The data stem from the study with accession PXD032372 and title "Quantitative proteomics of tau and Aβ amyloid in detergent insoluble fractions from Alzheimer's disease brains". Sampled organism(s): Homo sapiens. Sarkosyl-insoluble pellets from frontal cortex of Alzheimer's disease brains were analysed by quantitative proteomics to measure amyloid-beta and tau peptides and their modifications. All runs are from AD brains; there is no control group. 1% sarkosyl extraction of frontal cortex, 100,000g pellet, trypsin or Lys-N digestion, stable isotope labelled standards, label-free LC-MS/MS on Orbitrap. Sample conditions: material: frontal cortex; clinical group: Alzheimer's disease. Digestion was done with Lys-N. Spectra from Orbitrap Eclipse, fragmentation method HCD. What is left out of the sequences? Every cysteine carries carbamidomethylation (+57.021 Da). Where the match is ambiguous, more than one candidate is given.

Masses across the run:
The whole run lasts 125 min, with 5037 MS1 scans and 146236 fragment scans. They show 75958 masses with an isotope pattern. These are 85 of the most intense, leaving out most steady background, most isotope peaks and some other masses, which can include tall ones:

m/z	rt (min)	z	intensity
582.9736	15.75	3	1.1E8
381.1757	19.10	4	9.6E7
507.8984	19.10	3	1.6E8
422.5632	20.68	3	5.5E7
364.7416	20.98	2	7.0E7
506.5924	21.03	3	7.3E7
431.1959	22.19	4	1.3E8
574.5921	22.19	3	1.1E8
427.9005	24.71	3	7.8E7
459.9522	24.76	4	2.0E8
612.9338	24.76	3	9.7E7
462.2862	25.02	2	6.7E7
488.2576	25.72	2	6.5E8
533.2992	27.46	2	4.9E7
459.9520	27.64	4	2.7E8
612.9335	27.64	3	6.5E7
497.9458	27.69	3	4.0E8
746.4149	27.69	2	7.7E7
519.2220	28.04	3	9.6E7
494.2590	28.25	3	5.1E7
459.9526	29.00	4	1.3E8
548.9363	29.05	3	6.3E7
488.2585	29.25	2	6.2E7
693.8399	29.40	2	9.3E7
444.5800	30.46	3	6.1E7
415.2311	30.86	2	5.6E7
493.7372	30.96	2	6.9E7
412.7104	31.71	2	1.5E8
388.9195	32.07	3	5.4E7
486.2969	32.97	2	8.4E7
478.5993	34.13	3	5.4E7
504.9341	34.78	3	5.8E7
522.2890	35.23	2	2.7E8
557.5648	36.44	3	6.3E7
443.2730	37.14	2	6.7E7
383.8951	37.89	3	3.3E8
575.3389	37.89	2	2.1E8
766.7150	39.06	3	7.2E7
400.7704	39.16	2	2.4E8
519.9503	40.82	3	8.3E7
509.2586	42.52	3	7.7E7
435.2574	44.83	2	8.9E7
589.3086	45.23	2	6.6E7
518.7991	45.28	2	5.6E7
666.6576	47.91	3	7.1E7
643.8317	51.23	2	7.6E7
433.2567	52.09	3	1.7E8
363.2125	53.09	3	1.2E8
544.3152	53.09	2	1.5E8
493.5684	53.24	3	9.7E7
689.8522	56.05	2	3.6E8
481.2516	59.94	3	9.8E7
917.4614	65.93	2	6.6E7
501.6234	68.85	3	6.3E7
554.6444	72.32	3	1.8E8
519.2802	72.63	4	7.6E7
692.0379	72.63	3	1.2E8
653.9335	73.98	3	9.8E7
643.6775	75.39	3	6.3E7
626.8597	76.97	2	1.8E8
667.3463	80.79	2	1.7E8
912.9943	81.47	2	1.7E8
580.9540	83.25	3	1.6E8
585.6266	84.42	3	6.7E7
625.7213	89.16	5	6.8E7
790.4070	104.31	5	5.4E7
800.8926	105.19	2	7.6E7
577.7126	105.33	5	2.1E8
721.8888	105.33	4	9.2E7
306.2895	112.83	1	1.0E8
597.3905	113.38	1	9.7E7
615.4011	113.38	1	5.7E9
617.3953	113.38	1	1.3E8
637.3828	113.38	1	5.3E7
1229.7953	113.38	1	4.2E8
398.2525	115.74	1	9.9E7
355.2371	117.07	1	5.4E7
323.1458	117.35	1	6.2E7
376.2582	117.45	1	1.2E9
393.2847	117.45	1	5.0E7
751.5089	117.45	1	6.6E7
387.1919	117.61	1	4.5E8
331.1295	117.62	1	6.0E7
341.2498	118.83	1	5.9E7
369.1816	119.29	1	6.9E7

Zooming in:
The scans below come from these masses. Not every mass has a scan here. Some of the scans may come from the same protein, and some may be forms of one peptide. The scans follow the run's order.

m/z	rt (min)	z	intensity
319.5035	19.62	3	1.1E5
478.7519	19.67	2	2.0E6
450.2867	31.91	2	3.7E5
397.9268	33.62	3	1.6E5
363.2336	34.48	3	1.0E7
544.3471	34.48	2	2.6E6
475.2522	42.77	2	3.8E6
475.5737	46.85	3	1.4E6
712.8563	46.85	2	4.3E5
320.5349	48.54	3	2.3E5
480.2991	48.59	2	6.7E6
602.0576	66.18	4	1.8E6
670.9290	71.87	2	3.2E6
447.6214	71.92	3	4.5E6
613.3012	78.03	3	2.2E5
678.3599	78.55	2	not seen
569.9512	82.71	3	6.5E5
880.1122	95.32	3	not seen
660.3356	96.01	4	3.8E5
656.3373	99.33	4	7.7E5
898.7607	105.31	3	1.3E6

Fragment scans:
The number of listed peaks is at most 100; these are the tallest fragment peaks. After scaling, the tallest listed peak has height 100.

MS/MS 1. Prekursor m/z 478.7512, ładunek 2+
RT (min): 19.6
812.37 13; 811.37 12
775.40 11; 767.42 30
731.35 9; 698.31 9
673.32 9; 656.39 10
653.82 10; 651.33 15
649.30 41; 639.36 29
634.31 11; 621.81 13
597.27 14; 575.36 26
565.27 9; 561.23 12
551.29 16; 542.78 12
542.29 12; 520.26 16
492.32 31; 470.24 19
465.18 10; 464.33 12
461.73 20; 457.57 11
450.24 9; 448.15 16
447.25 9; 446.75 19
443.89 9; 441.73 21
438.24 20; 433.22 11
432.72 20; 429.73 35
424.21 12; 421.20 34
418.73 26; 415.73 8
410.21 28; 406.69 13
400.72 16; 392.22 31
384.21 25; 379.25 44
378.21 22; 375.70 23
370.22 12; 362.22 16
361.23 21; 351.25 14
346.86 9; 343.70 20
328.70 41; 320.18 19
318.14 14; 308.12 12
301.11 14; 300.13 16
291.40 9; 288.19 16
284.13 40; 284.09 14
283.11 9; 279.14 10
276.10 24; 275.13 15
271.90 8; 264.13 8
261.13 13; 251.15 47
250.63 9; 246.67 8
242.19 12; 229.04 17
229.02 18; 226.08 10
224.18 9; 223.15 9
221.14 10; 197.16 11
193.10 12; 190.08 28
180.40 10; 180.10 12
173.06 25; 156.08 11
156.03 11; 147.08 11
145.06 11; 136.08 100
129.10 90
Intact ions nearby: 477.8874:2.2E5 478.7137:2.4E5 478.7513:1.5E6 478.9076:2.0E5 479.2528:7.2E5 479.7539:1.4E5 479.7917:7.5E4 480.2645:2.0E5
Assignment: KIHLM[Oxidation]QNG
Confidence: very strong, 99%
Source protein: Synaptotagmin-1 (SYT1, P21579) (or a close relative)
Explained peaks: y2-NH3 at 173.06, y2 at 190.08, b2-H2O at 224.18, b2 at 242.19, b4^2 at 246.67, y3-H2O at 300.13, y3-NH3 at 301.11, y3 at 318.14, b5^2 at 320.18, a3 at 351.25, b3-H2O at 361.23, b3-NH3 at 362.22, b6-NH3^2 at 375.70, b3 at 379.25, b6^2 at 384.21, b7-NH3^2 at 432.72, precursor-CH4SO^2 at 446.75, y4-NH3 at 448.15, a4 at 464.33, y4 at 465.18, precursor-NH3^2 at 470.24, b4 at 492.32, y5-NH3 at 561.23, b5-CH4SO at 575.36, b5 at 639.36, b6 at 767.42, y7-NH3 at 811.37

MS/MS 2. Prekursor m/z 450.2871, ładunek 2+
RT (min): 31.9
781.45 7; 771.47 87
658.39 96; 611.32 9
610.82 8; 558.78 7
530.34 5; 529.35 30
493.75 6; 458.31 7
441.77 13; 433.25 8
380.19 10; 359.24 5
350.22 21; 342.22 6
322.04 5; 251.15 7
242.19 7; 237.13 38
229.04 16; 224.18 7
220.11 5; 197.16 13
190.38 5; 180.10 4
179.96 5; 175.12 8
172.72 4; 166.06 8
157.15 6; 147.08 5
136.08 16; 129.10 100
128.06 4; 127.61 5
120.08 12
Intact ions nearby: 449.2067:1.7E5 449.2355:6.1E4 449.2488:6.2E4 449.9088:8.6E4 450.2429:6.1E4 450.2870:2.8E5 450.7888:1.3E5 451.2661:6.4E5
Assignment: KLEAVALR
Confidence: moderate, 80%
Other contenders: KLEAVLRA (very weak, 15%)
Different peptides fit this precursor.
Source protein: Sorting nexin-30 (SNX30, Q5VWJ9), if the peptide is right
Explained peaks, taking the likeliest candidate: y1 at 175.12, b2-H2O at 224.18, b2 at 242.19, y3-NH3 at 342.22, y3 at 359.24, precursor-NH3^2 at 441.77, y4 at 458.31, y5 at 529.35, y6 at 658.39, y7 at 771.47

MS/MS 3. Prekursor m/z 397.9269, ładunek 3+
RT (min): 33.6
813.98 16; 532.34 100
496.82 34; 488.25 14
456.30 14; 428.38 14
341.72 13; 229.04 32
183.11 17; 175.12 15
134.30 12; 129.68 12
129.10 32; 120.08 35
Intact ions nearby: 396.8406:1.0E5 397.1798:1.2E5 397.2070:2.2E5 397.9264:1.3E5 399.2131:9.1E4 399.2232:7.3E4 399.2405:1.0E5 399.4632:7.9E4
Assignment: KAARLPVAPLR
Confidence: strong, 90%
Source protein: Complement C1s subcomponent (C1S, P09871)
Explained peaks: y1 at 175.12, b2-NH3 at 183.11, y4 at 456.30, y9^2 at 496.82, y10^2 at 532.34

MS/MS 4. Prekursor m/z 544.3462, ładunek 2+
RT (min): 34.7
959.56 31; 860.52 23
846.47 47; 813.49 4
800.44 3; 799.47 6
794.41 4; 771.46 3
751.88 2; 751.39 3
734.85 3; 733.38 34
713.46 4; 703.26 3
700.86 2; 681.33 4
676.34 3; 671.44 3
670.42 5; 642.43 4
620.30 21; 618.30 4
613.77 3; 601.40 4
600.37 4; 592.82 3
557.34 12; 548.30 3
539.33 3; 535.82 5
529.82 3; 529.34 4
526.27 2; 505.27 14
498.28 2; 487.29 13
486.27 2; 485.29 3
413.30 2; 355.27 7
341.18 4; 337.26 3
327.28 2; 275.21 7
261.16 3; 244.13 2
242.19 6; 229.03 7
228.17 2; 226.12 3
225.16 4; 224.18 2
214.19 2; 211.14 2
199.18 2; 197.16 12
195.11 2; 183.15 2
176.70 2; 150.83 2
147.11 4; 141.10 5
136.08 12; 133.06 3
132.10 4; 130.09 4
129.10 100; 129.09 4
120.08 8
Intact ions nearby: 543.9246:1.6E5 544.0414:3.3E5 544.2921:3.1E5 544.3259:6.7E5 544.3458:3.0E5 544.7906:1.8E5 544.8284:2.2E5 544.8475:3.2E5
Assignment: KVFLLPDKK
Confidence: very strong, 99%
Source protein: Synaptotagmin-1 (SYT1, P21579) (or a close relative)
Explained peaks: imm(F) at 120.08, y1-H2O at 129.10, y1-NH3 at 130.09, y1 at 147.11, b2-NH3 at 211.14, b2 at 228.17, y2 at 275.21, y4 at 487.29, y5 at 600.37, b5 at 601.40, y6 at 713.46, b7 at 813.49, y7 at 860.52
Probable second peptide in the scan: KLILDSARAT, charge 2, m/z 544.33; its peaks: b2 at 242.19, b3 at 355.27, y5 at 505.27, y6 at 620.30, y7 at 733.38, y8 at 846.47, y9 at 959.56

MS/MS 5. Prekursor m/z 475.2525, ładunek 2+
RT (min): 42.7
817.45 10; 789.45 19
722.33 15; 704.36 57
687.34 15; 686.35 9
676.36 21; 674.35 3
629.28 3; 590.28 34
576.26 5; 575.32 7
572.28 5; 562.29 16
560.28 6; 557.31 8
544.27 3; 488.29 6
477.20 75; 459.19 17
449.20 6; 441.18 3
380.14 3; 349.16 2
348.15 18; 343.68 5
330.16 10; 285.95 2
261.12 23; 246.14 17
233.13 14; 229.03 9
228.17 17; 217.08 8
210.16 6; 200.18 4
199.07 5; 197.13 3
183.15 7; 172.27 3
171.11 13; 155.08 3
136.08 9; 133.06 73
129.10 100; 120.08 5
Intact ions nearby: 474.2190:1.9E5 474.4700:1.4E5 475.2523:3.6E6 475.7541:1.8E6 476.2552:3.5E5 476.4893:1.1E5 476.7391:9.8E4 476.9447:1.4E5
Assignment: KVPYSELGG
Confidence: very strong, 99%
Source protein: Synaptotagmin-1 (SYT1, P21579)
Explained peaks: y2 at 133.06, imm(Y) at 136.08, a2 at 200.18, b2-H2O at 210.16, b2 at 228.17, y3 at 246.14, b6-H2O^2 at 343.68, int(PYS) at 348.15, int(YSE) at 380.14, int(PYSE) at 477.20, b4 at 488.29, b5-H2O at 557.31, b5 at 575.32, int(PYSEL) at 590.28, a6 at 676.36, b6-H2O at 686.35, b6-NH3 at 687.34, b6 at 704.36, y7 at 722.33, a7 at 789.45, b7 at 817.45

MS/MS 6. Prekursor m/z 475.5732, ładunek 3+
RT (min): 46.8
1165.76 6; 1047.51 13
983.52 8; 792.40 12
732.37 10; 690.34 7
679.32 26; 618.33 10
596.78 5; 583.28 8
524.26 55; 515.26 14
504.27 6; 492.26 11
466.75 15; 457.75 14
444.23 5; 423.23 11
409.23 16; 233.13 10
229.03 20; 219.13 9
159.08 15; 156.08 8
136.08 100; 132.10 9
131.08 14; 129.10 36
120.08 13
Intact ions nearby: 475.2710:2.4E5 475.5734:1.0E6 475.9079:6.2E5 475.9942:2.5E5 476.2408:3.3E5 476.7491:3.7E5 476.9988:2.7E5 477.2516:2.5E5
Assignment: KKM[Oxidation]DVGGLSDPYV
Confidence: very strong, 99%
Source protein: Synaptotagmin-1 (SYT1, P21579) (or a close relative)
Explained peaks: b2^2 at 129.10, imm(Y) at 136.08, b8^2 at 423.23, b9-H2O^2 at 457.75, b9^2 at 466.75, b10-H2O^2 at 515.26, b10^2 at 524.26, b5 at 618.33, b7 at 732.37, b10 at 1047.51

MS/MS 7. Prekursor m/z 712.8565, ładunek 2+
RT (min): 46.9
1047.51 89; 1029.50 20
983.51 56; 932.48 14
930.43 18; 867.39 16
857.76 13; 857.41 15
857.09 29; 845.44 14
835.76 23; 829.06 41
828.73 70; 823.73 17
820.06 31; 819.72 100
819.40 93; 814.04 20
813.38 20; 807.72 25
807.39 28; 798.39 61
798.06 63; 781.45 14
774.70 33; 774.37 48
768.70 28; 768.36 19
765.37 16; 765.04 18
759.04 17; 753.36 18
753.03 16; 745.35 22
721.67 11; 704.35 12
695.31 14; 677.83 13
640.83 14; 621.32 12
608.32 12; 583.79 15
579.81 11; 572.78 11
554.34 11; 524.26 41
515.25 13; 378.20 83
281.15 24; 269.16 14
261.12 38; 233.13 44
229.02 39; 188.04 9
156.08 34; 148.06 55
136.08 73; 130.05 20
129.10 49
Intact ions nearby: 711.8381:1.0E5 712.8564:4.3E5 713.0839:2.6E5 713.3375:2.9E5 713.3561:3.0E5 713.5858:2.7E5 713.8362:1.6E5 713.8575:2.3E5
Assignment: KKM[Oxidation]DVGGLSDPYV
Confidence: strong, 90%
Source protein: Synaptotagmin-1 (SYT1, P21579) (or a close relative)
Explained peaks: imm(Y) at 136.08, y2 at 281.15, y3 at 378.20, b10^2 at 524.26, b11^2 at 572.78, precursor-NH3^2 at 704.35, y8 at 807.39, b9 at 932.48, b10-CH4SO at 983.51, b10-H2O at 1029.50, b10 at 1047.51

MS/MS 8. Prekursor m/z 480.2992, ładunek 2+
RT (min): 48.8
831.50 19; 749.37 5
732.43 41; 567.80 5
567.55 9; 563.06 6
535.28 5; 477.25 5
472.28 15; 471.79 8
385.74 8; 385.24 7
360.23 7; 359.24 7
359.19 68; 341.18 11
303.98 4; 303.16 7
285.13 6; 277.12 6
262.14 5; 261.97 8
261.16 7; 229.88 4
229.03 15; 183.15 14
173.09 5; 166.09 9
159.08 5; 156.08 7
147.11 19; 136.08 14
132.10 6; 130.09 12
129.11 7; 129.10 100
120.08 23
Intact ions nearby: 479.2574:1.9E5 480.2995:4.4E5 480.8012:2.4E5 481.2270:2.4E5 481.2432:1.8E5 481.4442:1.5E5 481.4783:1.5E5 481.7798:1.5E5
Against scan 4, the neutral mass is about 128.09 Da lighter. Shared peaks include scan 4's y1. Shifted by that mass: that scan's y4 to 359.19 (y3 here), y5 to 472.28 (y4 here), y7 to 732.43 (y6 here).
Assignment: KVFLLPDK
Confidence: very strong, 99%
Source protein: Synaptotagmin-1 (SYT1, P21579) (or a close relative)
Explained peaks: imm(F) at 120.08, y1-H2O at 129.10, y1-NH3 at 130.09, y1 at 147.11, int(FL) at 261.16, y2 at 262.14, y3-H2O at 341.18, y3 at 359.19, precursor-NH3^2 at 471.79, y4 at 472.28, y6 at 732.43, y7 at 831.50

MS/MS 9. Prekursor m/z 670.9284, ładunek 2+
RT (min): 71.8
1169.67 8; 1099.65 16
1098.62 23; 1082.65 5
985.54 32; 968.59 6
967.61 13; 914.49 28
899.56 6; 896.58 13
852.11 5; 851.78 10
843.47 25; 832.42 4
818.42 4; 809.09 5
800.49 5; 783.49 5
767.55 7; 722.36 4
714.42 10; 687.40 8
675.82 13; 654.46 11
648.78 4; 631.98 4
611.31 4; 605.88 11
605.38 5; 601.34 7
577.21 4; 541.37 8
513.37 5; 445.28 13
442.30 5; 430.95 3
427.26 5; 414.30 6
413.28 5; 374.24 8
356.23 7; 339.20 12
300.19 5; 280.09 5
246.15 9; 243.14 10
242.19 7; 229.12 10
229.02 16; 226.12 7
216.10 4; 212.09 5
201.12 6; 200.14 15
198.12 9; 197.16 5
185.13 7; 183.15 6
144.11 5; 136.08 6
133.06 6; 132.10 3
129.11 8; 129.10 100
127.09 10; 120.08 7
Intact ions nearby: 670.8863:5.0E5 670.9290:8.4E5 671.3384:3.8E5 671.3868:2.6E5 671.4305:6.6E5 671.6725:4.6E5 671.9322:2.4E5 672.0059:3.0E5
Assignment: KLTVVILEAKNL
Confidence: very strong, 99%
Source protein: Synaptotagmin-1 (SYT1, P21579)
Explained peaks: y1 at 132.10, y2-NH3 at 229.12, b2 at 242.19, y2 at 246.15, int(TVV) at 300.19, y3 at 374.24, int(LTVV) at 413.28, a4 at 414.30, int(ILEA) at 427.26, b4 at 442.30, y4 at 445.28, a5 at 513.37, b5 at 541.37, b11^2 at 605.38, b6 at 654.46, y6 at 687.40, b7 at 767.55, y7 at 800.49, b8 at 896.58, y8 at 899.56, b9 at 967.61, y10-NH3 at 1082.65

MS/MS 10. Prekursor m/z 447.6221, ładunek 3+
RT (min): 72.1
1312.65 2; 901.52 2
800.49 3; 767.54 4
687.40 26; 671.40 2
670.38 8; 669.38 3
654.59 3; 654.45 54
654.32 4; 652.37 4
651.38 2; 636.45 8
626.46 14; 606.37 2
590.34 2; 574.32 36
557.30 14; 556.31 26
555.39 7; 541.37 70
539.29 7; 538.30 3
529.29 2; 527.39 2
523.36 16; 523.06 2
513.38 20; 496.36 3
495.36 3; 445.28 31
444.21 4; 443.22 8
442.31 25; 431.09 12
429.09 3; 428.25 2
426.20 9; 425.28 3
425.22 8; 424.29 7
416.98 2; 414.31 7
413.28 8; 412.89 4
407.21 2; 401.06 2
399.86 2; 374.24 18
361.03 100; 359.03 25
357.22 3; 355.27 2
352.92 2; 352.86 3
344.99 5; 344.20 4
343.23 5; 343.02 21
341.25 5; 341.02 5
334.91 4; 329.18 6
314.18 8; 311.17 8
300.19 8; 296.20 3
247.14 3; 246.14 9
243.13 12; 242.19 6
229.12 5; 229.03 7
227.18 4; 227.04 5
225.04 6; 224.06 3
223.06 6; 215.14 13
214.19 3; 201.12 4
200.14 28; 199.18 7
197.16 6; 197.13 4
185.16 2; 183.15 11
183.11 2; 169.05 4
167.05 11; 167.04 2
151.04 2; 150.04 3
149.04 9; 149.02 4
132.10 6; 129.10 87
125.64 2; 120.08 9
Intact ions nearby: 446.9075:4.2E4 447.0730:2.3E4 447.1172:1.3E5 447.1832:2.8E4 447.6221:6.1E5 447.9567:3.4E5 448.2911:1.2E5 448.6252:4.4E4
The same neutral mass as scan 9, at another charge and at about the same time. Shared peaks include that scan's b6, b7, y1, y2, y3, y4, y6 and y7.
Assignment: KLTVVILEAKNL
Confidence: very strong, 99%
Source protein: Synaptotagmin-1 (SYT1, P21579)
Explained peaks: y1 at 132.10, a2 at 214.19, y2-NH3 at 229.12, b2 at 242.19, y2 at 246.14, int(TVV) at 300.19, int(EAK-H2O) at 311.17, int(EAK) at 329.18, b3 at 343.23, y6^2 at 344.20, y3-NH3 at 357.22, y3 at 374.24, int(LTVV) at 413.28, a4 at 414.31, b4-H2O at 424.29, b4-NH3 at 425.28, y4-NH3 at 428.25, b4 at 442.31, int(EAKN) at 443.22, y4 at 445.28, a5 at 513.38, b5-H2O at 523.36, b5 at 541.37, y5-H2O at 556.31, y5-NH3 at 557.30, y5 at 574.32, a6 at 626.46, b6-H2O at 636.45, b6 at 654.45, y6-H2O at 669.38, y6-NH3 at 670.38, y6 at 687.40, b7 at 767.54, y7 at 800.49

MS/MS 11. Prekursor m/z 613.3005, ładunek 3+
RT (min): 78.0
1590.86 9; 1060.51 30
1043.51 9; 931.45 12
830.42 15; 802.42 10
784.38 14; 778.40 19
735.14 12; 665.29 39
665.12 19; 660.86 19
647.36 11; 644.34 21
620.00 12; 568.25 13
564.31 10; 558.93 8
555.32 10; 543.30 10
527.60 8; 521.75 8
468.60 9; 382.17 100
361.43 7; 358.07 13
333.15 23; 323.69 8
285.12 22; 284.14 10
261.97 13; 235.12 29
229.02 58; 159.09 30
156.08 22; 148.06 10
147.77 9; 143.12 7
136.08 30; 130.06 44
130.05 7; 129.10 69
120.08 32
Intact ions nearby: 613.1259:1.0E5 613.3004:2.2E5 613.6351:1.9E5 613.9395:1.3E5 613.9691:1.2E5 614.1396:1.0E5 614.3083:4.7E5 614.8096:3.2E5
Assignment: KSGAQATWTELPWPHE
Confidence: very strong, 99%
Source protein: Hemopexin (HPX, P02790)
Explained peaks: y1 at 148.06, imm(W) at 159.09, y2 at 285.12, y5^2 at 333.15, y3 at 382.17, b10-H2O^2 at 521.75, b6 at 543.30, y4 at 568.25, b7 at 644.34, y6 at 778.40, a8 at 802.42, b8 at 830.42, b9 at 931.45, b10 at 1060.51

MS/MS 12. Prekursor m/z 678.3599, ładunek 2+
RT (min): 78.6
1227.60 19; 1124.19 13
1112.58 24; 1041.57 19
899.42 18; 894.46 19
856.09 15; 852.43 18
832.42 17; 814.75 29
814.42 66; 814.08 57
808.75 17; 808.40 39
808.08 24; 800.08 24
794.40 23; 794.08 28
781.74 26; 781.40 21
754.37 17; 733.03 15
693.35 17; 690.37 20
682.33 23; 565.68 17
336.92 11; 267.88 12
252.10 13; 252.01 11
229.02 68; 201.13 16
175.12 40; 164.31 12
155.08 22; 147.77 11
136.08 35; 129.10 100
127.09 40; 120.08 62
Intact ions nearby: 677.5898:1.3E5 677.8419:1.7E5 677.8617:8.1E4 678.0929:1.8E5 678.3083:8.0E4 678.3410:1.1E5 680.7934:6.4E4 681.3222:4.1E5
Assignment: KDAFLVFRSLC
Confidence: strong, 90%
Source protein: Brefeldin A-inhibited guanine nucleotide-exchange protein 1 (ARFGEF1, Q9Y6D6) (or a close relative)
Explained peaks: imm(F) at 120.08, y5 at 682.33, y6 at 781.40, y8 at 1041.57, y9 at 1112.58, y10 at 1227.60

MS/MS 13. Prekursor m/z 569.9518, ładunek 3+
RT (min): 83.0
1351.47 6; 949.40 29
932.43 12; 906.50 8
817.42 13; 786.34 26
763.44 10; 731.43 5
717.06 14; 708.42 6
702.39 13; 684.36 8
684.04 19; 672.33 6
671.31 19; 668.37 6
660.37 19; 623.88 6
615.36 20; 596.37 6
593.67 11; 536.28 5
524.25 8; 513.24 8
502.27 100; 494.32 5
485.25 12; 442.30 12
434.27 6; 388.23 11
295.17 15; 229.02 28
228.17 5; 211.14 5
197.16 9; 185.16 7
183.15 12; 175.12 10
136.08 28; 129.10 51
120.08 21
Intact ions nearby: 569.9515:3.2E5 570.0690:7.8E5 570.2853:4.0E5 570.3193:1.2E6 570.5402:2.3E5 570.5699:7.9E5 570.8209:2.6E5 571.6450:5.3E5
Assignment: KTLVM[Oxidation]AVYDFDRFS
Confidence: very strong, 99%
Source protein: Synaptotagmin-1 (SYT1, P21579)
Explained peaks: imm(F) at 120.08, imm(Y) at 136.08, b5^2 at 295.17, b4 at 442.30, y4 at 524.25, b6-CH4SO at 596.37, b6 at 660.37, y5 at 671.31, y6 at 786.34, y7 at 949.40

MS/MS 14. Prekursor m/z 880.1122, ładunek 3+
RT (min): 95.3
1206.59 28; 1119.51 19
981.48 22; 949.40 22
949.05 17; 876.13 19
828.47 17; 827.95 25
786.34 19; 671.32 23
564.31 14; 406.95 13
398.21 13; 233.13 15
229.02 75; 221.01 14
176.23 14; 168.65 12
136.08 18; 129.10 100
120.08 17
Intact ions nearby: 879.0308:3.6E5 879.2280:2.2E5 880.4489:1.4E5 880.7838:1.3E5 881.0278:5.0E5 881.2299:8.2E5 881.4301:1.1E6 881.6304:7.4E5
Against scan 13, the neutral mass is about 930.48 Da heavier. Recurring here: scan 13's y5, y6 and y7.
Assignment: KVPYSELGGKTLVM[Oxidation]AVYDFDRFS
Confidence: weak, 60%
Source protein: Synaptotagmin-1 (SYT1, P21579), if the peptide is right
Explained peaks: imm(F) at 120.08, imm(Y) at 136.08, y5 at 671.32, y6 at 786.34, y7 at 949.40, y9 at 1119.51

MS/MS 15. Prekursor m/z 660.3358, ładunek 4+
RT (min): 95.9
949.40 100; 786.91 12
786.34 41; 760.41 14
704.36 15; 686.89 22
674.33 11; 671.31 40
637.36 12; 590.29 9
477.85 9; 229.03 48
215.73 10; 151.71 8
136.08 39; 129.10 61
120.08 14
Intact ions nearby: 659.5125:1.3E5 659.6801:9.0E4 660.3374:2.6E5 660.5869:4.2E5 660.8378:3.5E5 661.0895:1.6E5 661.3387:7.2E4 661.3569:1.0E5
Compared with scan 13, the neutral mass is about 930.48 Da heavier. Shared peaks include that scan's y5, y6 and y7. Shifted by that mass, divided by the ion's charge: scan 13's b5^2 to 760.41 (b14^2 here).
Assignment: KVPYSELGGKTLVM[Oxidation]AVYDFDRFS
Confidence: strong, 90%
Source protein: Synaptotagmin-1 (SYT1, P21579)
Explained peaks: imm(F) at 120.08, imm(Y) at 136.08, b12^2 at 637.36, y5 at 671.31, b13^2 at 686.89, b6 at 704.36, b14^2 at 760.41, y6 at 786.34, y7 at 949.40

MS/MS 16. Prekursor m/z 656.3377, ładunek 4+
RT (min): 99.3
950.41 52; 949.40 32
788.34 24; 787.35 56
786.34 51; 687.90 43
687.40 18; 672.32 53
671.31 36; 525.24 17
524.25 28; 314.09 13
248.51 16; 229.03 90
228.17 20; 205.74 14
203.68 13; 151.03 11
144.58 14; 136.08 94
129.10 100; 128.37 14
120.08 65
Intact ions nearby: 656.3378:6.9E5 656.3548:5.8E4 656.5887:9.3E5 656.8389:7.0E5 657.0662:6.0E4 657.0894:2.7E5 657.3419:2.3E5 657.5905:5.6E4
Against scan 15, the neutral mass is about 15.99 Da lighter. Shared peaks include that scan's y5, y6 and y7.
Assignment: KVPYSELGGKTLVMAVYDFDRFS
Confidence: weak, 60%
Source protein: Synaptotagmin-1 (SYT1, P21579), if the peptide is right
Explained peaks: imm(F) at 120.08, imm(Y) at 136.08, b2 at 228.17, y4 at 524.25, y5 at 671.31, y6 at 786.34, y7 at 949.40

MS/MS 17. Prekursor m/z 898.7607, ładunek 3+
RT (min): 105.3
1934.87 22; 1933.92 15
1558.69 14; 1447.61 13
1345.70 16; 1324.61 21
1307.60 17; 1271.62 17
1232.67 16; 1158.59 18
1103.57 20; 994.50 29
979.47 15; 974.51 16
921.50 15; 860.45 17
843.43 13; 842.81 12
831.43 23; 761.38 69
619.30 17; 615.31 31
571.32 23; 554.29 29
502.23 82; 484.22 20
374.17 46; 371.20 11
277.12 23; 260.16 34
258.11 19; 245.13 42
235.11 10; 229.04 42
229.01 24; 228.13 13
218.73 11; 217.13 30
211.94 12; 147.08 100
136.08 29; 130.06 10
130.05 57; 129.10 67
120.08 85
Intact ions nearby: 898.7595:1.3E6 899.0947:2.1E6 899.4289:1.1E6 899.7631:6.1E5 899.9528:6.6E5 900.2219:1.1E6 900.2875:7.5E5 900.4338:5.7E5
Assignment: KNTLNPYYNESFSFEVPFEQIQ
Confidence: strong, 90%
Source protein: Synaptotagmin-1 (SYT1, P21579)
Explained peaks: imm(F) at 120.08, y1-NH3 at 130.05, imm(Y) at 136.08, y1 at 147.08, int(PF-CO) at 217.13, int(LN) at 228.13, int(SF) at 235.11, int(PF) at 245.13, int(EQ) at 258.11, y2 at 260.16, int(FE) at 277.12, int(PFE) at 374.17, int(PFEQ) at 502.23, b5-NH3 at 554.29, b5 at 571.32, int(PFEQI) at 615.31, b10^2 at 619.30, y6 at 761.38, b7 at 831.43, y7-NH3 at 843.43, y7 at 860.45, b8 at 994.50, b11-NH3 at 1307.60, b11 at 1324.61, b13 at 1558.69, b16 at 1933.92

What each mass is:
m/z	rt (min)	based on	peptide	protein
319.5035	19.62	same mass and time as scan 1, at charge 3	KIHLM[Oxidation]QNG	SYT1 (or a close relative)
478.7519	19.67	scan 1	KIHLM[Oxidation]QNG	SYT1 (or a close relative)
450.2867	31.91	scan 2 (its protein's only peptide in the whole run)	KLEAVALR (uncertain)	SNX30, if the peptide is right (rests on one peptide)
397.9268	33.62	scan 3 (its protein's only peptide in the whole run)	KAARLPVAPLR	C1S (rests on one peptide)
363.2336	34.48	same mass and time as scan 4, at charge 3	KVFLLPDKK	SYT1 (or a close relative)
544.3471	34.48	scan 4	KVFLLPDKK	SYT1 (or a close relative)
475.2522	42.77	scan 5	KVPYSELGG	SYT1
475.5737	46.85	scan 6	KKM[Oxidation]DVGGLSDPYV	SYT1 (or a close relative)
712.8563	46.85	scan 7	KKM[Oxidation]DVGGLSDPYV	SYT1 (or a close relative)
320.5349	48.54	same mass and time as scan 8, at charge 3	KVFLLPDK	SYT1 (or a close relative)
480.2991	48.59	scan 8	KVFLLPDK	SYT1 (or a close relative)
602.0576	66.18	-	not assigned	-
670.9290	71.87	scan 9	KLTVVILEAKNL	SYT1
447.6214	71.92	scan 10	KLTVVILEAKNL	SYT1
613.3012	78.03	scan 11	KSGAQATWTELPWPHE	HPX
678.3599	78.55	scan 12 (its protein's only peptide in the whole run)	KDAFLVFRSLC	ARFGEF1 (or a close relative) (rests on one peptide)
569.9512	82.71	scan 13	KTLVM[Oxidation]AVYDFDRFS	SYT1
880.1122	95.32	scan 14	KVPYSELGGKTLVM[Oxidation]AVYDFDRFS (uncertain)	SYT1, if the peptide is right
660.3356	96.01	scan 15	KVPYSELGGKTLVM[Oxidation]AVYDFDRFS	SYT1
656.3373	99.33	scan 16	KVPYSELGGKTLVMAVYDFDRFS (uncertain)	SYT1, if the peptide is right
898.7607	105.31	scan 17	KNTLNPYYNESFSFEVPFEQIQ	SYT1

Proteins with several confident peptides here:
- Scans 1, 4, 5, 6, 7, 8, 9, 10, 13, 15 and 17: 9 peptides of Synaptotagmin-1 (SYT1, P21579). These scans cover residues 183-191, 214-236, 289-321 and 333-354 of its 422 residues. 4 of the peptides could also come from a close relative. Scans 14 and 16 may belong here too.